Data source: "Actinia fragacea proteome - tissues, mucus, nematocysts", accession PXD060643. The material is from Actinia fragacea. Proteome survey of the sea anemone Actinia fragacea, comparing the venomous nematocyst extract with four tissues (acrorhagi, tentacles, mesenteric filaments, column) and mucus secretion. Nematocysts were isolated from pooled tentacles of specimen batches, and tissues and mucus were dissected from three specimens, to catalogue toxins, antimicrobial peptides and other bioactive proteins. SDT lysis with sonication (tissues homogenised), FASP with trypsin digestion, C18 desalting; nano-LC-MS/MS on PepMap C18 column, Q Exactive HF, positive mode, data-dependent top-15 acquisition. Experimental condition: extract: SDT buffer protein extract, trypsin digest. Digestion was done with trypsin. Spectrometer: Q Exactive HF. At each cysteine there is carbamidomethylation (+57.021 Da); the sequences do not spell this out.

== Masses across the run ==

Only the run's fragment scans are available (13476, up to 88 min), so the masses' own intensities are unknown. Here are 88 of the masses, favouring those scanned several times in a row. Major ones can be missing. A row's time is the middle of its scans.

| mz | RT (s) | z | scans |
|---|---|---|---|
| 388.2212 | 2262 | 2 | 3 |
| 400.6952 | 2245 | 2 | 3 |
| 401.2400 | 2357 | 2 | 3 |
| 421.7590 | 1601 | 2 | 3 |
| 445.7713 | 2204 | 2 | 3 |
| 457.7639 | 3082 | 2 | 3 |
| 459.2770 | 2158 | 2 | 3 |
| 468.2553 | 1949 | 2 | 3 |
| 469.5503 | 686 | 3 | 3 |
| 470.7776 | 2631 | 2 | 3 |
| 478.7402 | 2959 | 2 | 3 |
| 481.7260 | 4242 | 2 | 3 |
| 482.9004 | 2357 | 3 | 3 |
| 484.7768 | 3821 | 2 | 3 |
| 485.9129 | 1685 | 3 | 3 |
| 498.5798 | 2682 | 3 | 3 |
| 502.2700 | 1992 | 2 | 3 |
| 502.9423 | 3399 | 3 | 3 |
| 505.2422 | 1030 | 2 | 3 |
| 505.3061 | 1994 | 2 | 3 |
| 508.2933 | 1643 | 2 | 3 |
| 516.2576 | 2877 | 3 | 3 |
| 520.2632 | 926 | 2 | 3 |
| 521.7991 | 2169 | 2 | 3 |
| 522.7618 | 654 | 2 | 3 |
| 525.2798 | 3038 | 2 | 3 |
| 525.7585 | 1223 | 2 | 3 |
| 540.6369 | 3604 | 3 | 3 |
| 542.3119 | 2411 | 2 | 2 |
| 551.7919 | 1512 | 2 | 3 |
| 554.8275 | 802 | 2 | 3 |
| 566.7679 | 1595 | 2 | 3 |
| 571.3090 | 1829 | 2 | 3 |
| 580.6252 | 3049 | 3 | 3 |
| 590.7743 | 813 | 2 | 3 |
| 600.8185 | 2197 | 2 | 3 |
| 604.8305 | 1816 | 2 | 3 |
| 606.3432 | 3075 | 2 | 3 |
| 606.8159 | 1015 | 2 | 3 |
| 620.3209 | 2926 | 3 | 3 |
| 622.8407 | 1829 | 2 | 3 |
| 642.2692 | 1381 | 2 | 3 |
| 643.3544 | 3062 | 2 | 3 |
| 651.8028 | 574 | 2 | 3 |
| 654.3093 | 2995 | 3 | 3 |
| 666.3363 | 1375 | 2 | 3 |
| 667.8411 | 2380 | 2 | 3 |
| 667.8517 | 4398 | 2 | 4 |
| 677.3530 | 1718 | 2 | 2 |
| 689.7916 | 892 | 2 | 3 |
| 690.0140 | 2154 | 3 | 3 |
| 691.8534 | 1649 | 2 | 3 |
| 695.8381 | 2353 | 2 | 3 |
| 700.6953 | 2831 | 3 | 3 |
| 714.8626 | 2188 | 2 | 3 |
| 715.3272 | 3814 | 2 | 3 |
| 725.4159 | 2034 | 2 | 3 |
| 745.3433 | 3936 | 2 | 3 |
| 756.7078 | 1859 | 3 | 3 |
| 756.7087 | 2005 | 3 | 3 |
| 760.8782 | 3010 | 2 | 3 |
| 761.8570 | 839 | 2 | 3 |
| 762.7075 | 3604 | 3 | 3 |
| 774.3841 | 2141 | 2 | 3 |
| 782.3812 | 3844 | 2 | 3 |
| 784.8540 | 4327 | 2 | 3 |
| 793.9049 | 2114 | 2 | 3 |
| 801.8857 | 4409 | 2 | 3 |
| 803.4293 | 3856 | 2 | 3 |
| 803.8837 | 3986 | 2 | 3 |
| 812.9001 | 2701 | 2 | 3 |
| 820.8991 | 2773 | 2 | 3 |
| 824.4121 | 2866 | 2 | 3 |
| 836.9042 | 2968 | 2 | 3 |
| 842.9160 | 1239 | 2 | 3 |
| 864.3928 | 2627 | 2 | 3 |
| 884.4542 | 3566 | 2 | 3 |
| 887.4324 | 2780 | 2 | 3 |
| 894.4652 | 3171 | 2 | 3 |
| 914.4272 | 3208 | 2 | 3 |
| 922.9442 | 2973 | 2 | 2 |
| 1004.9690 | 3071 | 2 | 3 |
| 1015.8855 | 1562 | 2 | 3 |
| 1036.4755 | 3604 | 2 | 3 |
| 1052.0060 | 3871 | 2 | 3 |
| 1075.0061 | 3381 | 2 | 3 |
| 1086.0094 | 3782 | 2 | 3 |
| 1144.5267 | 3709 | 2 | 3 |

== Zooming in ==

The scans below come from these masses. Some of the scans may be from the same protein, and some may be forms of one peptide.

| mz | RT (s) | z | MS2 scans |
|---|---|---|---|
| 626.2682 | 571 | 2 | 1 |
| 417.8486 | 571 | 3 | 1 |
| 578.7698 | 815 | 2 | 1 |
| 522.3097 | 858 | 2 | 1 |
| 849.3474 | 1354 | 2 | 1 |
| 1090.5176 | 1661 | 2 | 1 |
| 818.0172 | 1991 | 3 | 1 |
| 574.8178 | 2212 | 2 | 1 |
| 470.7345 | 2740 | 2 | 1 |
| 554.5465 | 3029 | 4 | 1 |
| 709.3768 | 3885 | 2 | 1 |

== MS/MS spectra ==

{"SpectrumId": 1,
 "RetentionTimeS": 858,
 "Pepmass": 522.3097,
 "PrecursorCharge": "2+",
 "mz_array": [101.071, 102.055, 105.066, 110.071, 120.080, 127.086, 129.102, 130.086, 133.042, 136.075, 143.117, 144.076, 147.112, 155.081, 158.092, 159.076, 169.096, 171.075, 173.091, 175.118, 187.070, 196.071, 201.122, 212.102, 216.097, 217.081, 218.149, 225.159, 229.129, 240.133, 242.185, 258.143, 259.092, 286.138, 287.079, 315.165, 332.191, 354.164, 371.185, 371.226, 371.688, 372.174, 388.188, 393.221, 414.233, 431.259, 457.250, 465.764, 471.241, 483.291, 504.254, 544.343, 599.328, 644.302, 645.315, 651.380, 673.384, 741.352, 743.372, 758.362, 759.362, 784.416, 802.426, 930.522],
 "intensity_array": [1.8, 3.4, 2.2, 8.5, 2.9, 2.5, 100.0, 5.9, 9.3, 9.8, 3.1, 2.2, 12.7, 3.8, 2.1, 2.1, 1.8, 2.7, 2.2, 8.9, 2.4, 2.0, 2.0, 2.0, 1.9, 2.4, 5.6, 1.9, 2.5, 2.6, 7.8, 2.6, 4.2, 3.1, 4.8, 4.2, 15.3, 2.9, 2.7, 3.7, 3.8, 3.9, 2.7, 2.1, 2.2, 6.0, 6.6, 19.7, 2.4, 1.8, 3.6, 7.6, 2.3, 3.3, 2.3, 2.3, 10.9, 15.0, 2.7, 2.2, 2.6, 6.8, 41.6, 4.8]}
Candidates, best first:
- LKEELVNAK, probability 0.99
Source protein: Uncharacterized protein LOC116288607 (LOC116288607, A0A6P8HF99, Actinia tenebrosa)
Peak annotations:
imm. E	102.055
y1-H2O	129.102
y1-NH3	130.086
y1	147.112
y2-NH3	201.122
y2	218.149
b2-NH3	225.159
b2	242.185
y3-NH3	315.165
y3	332.191
internal EEL-H2O	354.164
b3	371.226
internal EEL	372.174
y4-NH3	414.233
y4	431.259
y8-NH3 2+	457.250
y8 2+	465.764
internal EELV	471.241
y5	544.343
y6	673.384
y7-H2O	784.416
y7	802.426
y8	930.522

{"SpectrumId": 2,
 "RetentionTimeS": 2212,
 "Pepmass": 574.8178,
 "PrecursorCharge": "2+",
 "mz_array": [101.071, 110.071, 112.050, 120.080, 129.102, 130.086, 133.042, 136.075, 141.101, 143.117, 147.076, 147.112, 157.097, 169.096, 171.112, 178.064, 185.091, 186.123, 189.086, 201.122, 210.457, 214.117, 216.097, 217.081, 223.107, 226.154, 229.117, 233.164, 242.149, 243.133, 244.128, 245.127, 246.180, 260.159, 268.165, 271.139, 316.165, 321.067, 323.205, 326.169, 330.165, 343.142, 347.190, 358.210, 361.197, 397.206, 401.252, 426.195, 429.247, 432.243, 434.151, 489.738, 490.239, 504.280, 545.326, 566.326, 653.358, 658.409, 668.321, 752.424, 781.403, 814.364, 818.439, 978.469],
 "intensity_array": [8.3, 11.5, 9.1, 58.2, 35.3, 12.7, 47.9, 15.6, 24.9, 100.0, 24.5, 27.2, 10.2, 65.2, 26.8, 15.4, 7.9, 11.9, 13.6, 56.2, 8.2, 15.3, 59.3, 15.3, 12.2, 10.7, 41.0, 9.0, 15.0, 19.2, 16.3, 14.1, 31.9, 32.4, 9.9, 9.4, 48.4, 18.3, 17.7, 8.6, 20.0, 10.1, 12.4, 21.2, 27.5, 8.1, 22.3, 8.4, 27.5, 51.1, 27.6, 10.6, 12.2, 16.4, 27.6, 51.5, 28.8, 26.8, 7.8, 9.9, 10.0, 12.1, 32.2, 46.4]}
Candidates, best first:
- DLPAVSPPKPQ, probability 0.99
Source protein: Ataxin-2 homolog isoform X1 (LOC116288778, A0A6P8H899, Actinia tenebrosa)
Peak annotations:
imm. Q	101.071
y1	147.076
a2	201.122
b2	229.117
y2	244.128
b3	326.169
b4	397.206
y5	566.326
y6	653.358
y7	752.424

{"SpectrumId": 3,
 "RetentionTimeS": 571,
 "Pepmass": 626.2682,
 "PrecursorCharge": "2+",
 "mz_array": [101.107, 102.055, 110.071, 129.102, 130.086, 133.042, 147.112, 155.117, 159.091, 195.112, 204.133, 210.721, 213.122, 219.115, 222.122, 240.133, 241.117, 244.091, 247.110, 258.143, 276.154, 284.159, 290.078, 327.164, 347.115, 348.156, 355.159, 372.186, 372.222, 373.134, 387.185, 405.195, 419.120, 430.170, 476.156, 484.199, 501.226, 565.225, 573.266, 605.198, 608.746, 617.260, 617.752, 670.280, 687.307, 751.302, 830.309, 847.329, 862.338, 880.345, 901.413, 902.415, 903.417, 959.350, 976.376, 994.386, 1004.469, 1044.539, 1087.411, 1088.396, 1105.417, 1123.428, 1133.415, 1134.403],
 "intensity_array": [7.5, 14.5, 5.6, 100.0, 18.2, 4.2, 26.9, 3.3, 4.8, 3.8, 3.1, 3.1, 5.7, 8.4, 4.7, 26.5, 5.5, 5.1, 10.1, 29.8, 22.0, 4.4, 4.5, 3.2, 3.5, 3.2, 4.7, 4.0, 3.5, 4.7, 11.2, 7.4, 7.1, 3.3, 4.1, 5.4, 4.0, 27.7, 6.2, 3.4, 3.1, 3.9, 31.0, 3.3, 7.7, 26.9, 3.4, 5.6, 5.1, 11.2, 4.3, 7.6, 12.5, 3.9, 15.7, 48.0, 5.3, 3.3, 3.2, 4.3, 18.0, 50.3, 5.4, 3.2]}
Candidates, best first:
- KENEWCEEK, probability 0.99
Source protein: S-phase kinase-associated protein 1 (LOC116297636, A0A6P8I1V0, Actinia tenebrosa)
Peak annotations:
a1	101.107
imm. E	102.055
y1-H2O	129.102
y1-NH3	130.086
imm. C(cam)	133.042
y1	147.112
imm. W	159.091
b2-H2O	240.133
b2-NH3	241.117
internal EN	244.091
b2	258.143
y2	276.154
internal CE	290.078
internal WC	347.115
b3-NH3	355.159
b3	372.186
internal ENE	373.134
y3-H2O	387.185
y3	405.195
internal CEE	419.120
internal NEW	430.170
internal EWC	476.156
b4-NH3	484.199
b4	501.226
y4	565.225
internal EWCE	605.198
parent-H2O 2+	617.260
parent-NH3 2+	617.752
b5-NH3	670.280
b5	687.307
y5	751.302
b6-NH3	830.309
b6	847.329
y6-H2O	862.338
y6	880.345
b7-NH3	959.350
b7	976.376
y7	994.386
b8-H2O	1087.411
b8-NH3	1088.396
b8	1105.417
y8	1123.428

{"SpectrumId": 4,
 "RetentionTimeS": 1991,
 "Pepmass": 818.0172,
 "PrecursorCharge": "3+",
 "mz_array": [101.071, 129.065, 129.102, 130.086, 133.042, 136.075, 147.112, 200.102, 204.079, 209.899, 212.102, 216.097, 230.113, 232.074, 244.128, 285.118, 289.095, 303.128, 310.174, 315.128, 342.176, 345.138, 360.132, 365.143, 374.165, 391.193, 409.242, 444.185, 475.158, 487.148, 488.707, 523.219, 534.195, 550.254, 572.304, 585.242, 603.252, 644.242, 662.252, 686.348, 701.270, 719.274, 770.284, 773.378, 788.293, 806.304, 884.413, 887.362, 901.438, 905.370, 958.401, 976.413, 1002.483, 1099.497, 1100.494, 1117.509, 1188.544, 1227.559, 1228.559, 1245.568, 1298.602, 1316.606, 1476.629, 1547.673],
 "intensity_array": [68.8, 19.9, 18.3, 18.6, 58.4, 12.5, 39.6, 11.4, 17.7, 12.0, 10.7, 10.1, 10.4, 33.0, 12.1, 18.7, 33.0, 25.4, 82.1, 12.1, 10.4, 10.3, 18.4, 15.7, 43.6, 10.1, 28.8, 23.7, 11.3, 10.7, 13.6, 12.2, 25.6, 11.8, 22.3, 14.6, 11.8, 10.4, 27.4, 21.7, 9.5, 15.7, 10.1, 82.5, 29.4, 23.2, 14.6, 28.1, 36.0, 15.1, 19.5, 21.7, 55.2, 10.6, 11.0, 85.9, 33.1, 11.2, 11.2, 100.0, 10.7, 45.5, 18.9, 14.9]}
Candidates, best first:
- SSQACGAGSVACAGADTQSNYVYK, probability 0.90
Source protein: Uncharacterized protein LOC116288607 (LOC116288607, A0A6P8HF99, Actinia tenebrosa)
Peak annotations:
imm. Q	101.071
internal GA	129.065
y1-H2O	129.102
y1-NH3	130.086
imm. C(cam)	133.042
imm. Y	136.075
y1	147.112
internal QA	200.102
internal AC-CO	204.079
internal TQ-H2O	212.102
internal SQ	216.097
internal TQ	230.113
internal AC	232.074
internal GSV	244.128
b3-H2O	285.118
internal ACG	289.095
b3	303.128
y2	310.174
internal AGAD	315.128
internal DTQ	345.138
internal QAC	360.132
internal SNY	365.143
b4	374.165
y3	409.242
b5	534.195
y9-H2O 2+	550.254
y4	572.304
b7-H2O	644.242
b7	662.252
y5	686.348
b8-H2O	701.270
b8	719.274
y6	773.378
b9-H2O	788.293
b9	806.304
y7-NH3	884.413
b10-H2O	887.362
y7	901.438
b10	905.370
b11-H2O	958.401
b11	976.413
y8	1002.483
y9-H2O	1099.497
y9-H2O isotope	1100.494
y9	1117.509
y10	1188.544
y11-H2O	1227.559
y11-H2O isotope	1228.559
y11	1245.568
y12-H2O	1298.602
y12	1316.606
y13	1476.629
y14	1547.673

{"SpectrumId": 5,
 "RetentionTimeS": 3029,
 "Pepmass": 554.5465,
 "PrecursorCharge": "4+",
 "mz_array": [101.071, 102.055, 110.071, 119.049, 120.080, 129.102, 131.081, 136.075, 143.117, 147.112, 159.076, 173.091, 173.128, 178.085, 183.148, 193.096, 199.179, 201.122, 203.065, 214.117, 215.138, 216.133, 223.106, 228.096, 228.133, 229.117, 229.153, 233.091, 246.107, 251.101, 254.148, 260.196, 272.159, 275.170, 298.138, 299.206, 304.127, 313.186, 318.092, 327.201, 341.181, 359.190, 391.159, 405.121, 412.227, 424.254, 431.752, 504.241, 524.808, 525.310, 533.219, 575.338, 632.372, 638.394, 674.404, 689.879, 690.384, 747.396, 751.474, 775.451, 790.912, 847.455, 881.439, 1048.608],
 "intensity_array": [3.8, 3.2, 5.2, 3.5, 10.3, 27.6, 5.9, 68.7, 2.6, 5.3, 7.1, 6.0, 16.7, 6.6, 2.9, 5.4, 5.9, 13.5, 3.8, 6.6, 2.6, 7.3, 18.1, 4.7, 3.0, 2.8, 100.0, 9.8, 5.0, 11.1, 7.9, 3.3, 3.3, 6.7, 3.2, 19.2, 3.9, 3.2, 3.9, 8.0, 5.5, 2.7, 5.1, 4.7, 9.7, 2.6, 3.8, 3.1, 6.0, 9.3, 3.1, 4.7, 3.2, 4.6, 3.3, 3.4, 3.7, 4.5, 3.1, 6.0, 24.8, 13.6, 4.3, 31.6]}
Candidates, best first:
- YSASIISDDSKPAELLLHGAK, probability 0.99
Source protein: Uncharacterized protein LOC116296656 (LOC116296656, A0A6P8I6C6, Actinia tenebrosa)
Peak annotations:
imm. E	102.055
imm. H	110.071
y1-H2O	129.102
internal SA-CO	131.081
imm. Y	136.075
y1	147.112
internal SA	159.076
y2-NH3	201.122
internal SD	203.065
internal SK	216.133
a2	223.106
internal SAS-H2O	228.096
b2-H2O	233.091
internal SAS	246.107
b2	251.101
internal ASI-H2O	254.148
internal ASI	272.159
y3	275.170
internal PAE	298.138
b3-H2O	304.127
internal SKP	313.186
internal SDD	318.092
internal SASI	359.190
b4-H2O	391.159
internal SDDS	405.121
y4	412.227
b5-H2O	504.241
y10 2+	524.808
y5	525.310
y12 2+	632.372
y6	638.394
y13 2+	689.879
y13 2+ isotope	690.384
y14 2+	747.396
y7	751.474
y15 2+	790.912
y16 2+	847.455
y10	1048.608

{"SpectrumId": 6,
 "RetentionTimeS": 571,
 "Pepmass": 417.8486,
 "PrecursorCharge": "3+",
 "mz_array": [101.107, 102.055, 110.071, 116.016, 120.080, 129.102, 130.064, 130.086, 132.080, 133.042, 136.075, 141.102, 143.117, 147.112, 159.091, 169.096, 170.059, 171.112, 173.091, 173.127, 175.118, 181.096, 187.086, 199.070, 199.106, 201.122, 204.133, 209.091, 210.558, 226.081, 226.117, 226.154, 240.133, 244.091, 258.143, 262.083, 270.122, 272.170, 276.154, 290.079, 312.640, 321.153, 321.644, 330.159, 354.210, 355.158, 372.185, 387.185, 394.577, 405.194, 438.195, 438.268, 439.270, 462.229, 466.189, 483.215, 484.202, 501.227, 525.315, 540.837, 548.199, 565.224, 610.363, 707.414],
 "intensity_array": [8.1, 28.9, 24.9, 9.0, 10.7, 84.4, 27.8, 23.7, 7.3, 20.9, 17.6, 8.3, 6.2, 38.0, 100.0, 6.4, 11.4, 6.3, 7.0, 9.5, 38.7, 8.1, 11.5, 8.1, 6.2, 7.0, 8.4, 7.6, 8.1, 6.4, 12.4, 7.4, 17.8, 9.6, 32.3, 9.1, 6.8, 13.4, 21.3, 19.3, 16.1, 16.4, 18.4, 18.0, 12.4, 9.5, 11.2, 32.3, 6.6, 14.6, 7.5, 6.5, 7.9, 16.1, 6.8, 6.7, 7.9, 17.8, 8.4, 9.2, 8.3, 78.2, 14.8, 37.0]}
The same neutral mass as scan 3, at another charge and at about the same time. Shared peaks include scan 3's b2, b3, b4, y1, y2, y3 and y4.
Candidates, best first:
- KENEWCEEK, probability 0.99
Source protein: S-phase kinase-associated protein 1 (LOC116297636, A0A6P8I1V0, Actinia tenebrosa)
Peak annotations:
a1	101.107
imm. E	102.055
y1-H2O	129.102
y1-NH3	130.086
imm. C(cam)	133.042
y1	147.112
imm. W	159.091
b2-H2O	240.133
b2	258.143
y2	276.154
b3-NH3	355.158
b3	372.185
y3-H2O	387.185
y3	405.194
b4-H2O	483.215
b4-NH3	484.202
b4	501.227
y4-NH3	548.199
y4	565.224

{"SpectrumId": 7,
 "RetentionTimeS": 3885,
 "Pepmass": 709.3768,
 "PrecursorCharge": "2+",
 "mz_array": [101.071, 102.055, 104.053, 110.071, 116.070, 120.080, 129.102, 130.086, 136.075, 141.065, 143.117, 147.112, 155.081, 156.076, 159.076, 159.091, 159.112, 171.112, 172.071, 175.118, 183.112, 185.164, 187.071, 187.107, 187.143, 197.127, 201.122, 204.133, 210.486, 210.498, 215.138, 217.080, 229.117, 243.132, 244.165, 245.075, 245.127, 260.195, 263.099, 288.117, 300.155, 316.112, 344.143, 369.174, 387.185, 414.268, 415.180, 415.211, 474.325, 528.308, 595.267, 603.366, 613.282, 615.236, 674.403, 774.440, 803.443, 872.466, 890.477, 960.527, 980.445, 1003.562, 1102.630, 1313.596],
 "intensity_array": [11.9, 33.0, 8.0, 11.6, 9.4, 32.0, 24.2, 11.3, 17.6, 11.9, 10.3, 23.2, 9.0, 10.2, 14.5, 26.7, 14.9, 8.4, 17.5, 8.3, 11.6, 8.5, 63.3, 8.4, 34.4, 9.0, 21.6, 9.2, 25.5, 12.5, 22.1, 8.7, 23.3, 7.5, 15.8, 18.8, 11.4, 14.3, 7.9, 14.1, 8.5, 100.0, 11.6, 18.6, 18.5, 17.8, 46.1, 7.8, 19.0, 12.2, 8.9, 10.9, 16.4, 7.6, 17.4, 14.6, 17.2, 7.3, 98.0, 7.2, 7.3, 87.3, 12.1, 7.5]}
Candidates, best first:
- ADEVISEAETLLK, probability 0.99
Source protein: Endoplasmic reticulum resident protein 29-like (LOC116287260, A0A6P8HAU3, Actinia tenebrosa)
Peak annotations:
imm. E	102.055
y1-H2O	129.102
y1-NH3	130.086
y1	147.112
a2	159.076
internal IS-H2O	183.112
b2	187.071
internal TL-CO	187.143
internal TL-H2O	197.127
internal IS	201.122
internal TL	215.138
internal SE	217.080
internal EV	229.117
internal DE	245.075
y2	260.195
a3	288.117
b3	316.112
internal DEV	344.143
a4	387.185
b4	415.180
y4	474.325
y5	603.366
y6	674.403
y7	803.443
y8-H2O	872.466
y8	890.477
y9	1003.562
y10	1102.630

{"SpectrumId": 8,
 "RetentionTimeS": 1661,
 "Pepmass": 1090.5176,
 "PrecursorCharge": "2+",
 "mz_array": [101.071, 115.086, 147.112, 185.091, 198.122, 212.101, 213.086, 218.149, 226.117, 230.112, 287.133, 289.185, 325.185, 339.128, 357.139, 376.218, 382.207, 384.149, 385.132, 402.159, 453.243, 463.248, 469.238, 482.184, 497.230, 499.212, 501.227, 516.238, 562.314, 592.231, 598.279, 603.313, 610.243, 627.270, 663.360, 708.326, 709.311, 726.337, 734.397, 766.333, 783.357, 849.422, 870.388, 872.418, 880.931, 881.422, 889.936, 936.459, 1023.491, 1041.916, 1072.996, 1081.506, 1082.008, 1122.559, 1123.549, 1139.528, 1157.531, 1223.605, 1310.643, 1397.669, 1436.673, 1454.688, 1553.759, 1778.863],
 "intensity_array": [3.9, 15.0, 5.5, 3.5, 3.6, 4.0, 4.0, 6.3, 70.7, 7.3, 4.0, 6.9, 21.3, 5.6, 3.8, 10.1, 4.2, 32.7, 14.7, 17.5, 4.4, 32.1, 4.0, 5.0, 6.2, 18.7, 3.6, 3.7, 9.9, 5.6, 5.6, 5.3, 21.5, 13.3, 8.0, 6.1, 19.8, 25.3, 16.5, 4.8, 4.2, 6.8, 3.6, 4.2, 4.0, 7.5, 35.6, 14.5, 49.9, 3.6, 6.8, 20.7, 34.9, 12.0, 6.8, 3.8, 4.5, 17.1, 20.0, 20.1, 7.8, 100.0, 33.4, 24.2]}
Candidates, best first:
- QTGDPQVGSSTVSSDATVSSAAK, probability 0.99
Source protein: Serrate RNA effector molecule homolog isoform X1 (LOC116292141, A0A6P8HFQ9, Actinia tenebrosa)
Peak annotations:
a1	101.071
y1	147.112
internal PQ-CO	198.122
b2-H2O	212.101
b2-NH3	213.086
y2	218.149
internal PQ	226.117
b2	230.112
b3	287.133
y3	289.185
internal PQV	325.185
y4	376.218
internal PQVG	382.207
b4-H2O	384.149
b4-NH3	385.132
b4	402.159
y5	463.248
internal PQVGS	469.238
b5-NH3	482.184
b5	499.212
y6	562.314
b6-NH3	610.243
b6	627.270
y7	663.360
b7-H2O	708.326
b7-NH3	709.311
b7	726.337
y8	734.397
b8-NH3	766.333
b8	783.357
y9	849.422
b9	870.388
y19-H2O 2+	880.931
y19-NH3 2+	881.422
y19 2+	889.936
y10	936.459
y11	1023.491
parent-H2O 2+	1081.506
parent-NH3 2+	1082.008
y12	1122.559
b12-H2O	1139.528
b12	1157.531
y13	1223.605
y14	1310.643
y15	1397.669
y16-H2O	1436.673
y16	1454.688
y17	1553.759
y19	1778.863

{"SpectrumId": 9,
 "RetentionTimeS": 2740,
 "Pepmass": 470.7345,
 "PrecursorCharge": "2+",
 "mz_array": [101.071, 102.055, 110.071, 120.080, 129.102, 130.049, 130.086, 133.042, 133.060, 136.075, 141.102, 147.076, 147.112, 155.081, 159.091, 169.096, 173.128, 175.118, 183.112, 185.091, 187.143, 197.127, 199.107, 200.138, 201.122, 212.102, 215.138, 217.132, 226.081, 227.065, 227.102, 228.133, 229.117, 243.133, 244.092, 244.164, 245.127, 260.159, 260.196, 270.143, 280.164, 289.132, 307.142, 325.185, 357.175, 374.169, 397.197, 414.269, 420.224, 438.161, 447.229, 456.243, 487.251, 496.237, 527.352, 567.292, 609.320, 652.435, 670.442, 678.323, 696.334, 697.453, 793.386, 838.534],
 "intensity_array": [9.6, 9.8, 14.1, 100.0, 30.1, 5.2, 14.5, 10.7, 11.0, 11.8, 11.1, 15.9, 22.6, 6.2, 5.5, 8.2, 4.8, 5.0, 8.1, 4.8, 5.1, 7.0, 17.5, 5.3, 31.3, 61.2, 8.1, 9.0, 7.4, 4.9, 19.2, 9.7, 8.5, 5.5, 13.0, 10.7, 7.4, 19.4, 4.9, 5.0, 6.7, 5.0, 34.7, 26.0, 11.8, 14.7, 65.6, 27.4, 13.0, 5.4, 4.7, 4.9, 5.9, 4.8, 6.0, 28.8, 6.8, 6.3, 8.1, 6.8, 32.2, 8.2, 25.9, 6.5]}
Candidates, best first:
- FPEFLCK, probability 0.99
Source protein: Uncharacterized protein LOC116288607 (LOC116288607, A0A6P8HF99, Actinia tenebrosa)
Peak annotations:
imm. E	102.055
imm. F	120.080
y1-H2O	129.102
y1-NH3	130.086
imm. C(cam)	133.042
y1	147.112
internal PE-CO	199.107
a2	217.132
internal PE	227.102
b2	245.127
y2-H2O	289.132
y2	307.142
b3	374.169
y6 2+	397.197
y3	420.224
internal PEFL	487.251
y4	567.292
y5-H2O	678.323
y5	696.334
y6	793.386

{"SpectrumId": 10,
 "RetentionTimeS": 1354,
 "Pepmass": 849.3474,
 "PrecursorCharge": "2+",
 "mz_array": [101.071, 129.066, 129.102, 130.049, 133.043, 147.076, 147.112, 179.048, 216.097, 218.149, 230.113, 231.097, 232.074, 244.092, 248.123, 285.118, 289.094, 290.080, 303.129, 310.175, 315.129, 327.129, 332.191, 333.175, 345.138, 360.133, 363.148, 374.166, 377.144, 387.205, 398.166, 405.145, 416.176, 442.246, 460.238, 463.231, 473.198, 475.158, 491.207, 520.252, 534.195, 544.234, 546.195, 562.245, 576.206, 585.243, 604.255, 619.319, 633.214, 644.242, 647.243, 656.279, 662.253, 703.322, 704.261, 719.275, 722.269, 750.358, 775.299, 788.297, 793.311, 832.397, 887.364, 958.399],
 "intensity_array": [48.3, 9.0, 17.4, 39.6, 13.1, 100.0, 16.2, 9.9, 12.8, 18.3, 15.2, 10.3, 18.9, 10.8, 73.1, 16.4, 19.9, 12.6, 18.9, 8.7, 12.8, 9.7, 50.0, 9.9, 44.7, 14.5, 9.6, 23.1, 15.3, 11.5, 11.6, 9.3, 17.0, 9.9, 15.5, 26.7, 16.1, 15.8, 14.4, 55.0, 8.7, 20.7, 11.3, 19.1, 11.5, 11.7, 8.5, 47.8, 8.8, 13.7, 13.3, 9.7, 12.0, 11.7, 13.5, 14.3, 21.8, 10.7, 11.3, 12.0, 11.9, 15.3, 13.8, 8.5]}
Compared with scan 4, the neutral mass is about 754.35 Da lighter. The peaks in common include scan 4's b3, b4, b5, b7 and b8. Moved by the same mass: scan 4's y11 to 491.207 (y5 here), y12 to 562.245 (y6 here), y13 to 722.269 (y7 here), y14 to 793.311 (y8 here).
Candidates, best first:
- SSQACGAGSVACAGADTQ, probability 0.99
Source protein: Uncharacterized protein LOC116288607 (LOC116288607, A0A6P8HF99, Actinia tenebrosa)
Peak annotations:
imm. Q	101.071
y1-H2O	129.066
y1-NH3	130.049
imm. C(cam)	133.043
y1	147.076
internal SQ	216.097
y2-H2O	230.113
y2-NH3	231.097
internal AC	232.074
internal GAD	244.092
y2	248.123
b3-H2O	285.118
internal ACG	289.094
b3	303.129
internal AGAD	315.129
y3-H2O	345.138
internal QAC	360.133
y3	363.148
b4	374.166
y4-H2O	416.176
y5-H2O	473.198
y5	491.207
b5	534.195
y6-H2O	544.234
y6	562.245
b7-H2O	644.242
b7	662.253
y7-H2O	704.261
b8	719.275
y7	722.269
y8-H2O	775.299
b9-H2O	788.297
y8	793.311
b10-H2O	887.364
b11-H2O	958.399

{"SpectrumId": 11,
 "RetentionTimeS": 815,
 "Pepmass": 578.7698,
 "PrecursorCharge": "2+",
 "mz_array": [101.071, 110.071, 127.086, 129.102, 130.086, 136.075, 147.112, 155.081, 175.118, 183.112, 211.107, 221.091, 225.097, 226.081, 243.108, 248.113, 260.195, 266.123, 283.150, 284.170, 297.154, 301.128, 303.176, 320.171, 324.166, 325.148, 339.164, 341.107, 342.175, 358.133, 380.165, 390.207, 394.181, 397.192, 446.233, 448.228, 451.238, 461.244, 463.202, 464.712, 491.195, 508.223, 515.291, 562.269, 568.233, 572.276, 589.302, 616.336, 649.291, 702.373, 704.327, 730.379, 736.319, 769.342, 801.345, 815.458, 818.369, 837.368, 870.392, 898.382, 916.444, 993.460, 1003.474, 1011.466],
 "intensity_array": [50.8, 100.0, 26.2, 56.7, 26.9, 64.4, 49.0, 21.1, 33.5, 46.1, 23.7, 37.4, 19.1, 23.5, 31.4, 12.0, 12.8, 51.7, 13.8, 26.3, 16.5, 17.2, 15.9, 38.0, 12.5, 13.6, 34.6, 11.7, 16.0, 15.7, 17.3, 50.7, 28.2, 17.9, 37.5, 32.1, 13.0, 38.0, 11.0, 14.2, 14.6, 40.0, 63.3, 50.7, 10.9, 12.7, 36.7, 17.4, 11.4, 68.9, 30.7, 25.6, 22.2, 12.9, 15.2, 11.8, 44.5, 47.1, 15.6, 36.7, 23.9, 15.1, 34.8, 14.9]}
Candidates, best first:
- YGVTSSYDHK, probability 0.98
Source protein: Ataxin-2 homolog isoform X1 (LOC116288778, A0A6P8H899, Actinia tenebrosa)
Peak annotations:
imm. H	110.071
y1-H2O	129.102
y1-NH3	130.086
imm. Y	136.075
y1	147.112
b2	221.091
y2	284.170
y5 2+	325.148
y5	649.291
y6	736.319
y7	837.368
y9	993.460

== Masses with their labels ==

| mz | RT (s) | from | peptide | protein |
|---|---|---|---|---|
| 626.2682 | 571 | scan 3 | KENEWCEEK | S-phase kinase-associated protein 1 (A0A6P8I1V0) |
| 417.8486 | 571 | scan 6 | KENEWCEEK | S-phase kinase-associated protein 1 (A0A6P8I1V0) |
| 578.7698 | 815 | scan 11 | YGVTSSYDHK | Ataxin-2 homolog isoform X1 (A0A6P8H899) |
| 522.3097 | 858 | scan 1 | LKEELVNAK | Uncharacterized protein LOC116288607 (A0A6P8HF99) |
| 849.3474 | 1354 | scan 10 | SSQACGAGSVACAGADTQ | Uncharacterized protein LOC116288607 (A0A6P8HF99) |
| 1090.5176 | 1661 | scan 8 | QTGDPQVGSSTVSSDATVSSAAK | Serrate RNA effector molecule homolog isoform X1 (A0A6P8HFQ9) |
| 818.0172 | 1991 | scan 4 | SSQACGAGSVACAGADTQSNYVYK | Uncharacterized protein LOC116288607 (A0A6P8HF99) |
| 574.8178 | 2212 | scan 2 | DLPAVSPPKPQ | Ataxin-2 homolog isoform X1 (A0A6P8H899) |
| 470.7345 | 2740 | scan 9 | FPEFLCK | Uncharacterized protein LOC116288607 (A0A6P8HF99) |
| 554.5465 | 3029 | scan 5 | YSASIISDDSKPAELLLHGAK | Uncharacterized protein LOC116296656 (A0A6P8I6C6) |
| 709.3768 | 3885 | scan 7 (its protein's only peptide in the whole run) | ADEVISEAETLLK | Endoplasmic reticulum resident protein 29-like (A0A6P8HAU3) (rests on one peptide) |

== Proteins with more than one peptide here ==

- Scans 1, 4, 9 and 10: 4 peptides of Uncharacterized protein LOC116288607 (LOC116288607, A0A6P8HF99, Actinia tenebrosa). These scans cover residues 304-312, 333-339 and 383-406 of its 431 residues.
- Scans 2 and 11: 2 peptides of Ataxin-2 homolog isoform X1 (LOC116288778, A0A6P8H899, Actinia tenebrosa). These scans cover residues 197-206 and 283-293 of its 730 residues.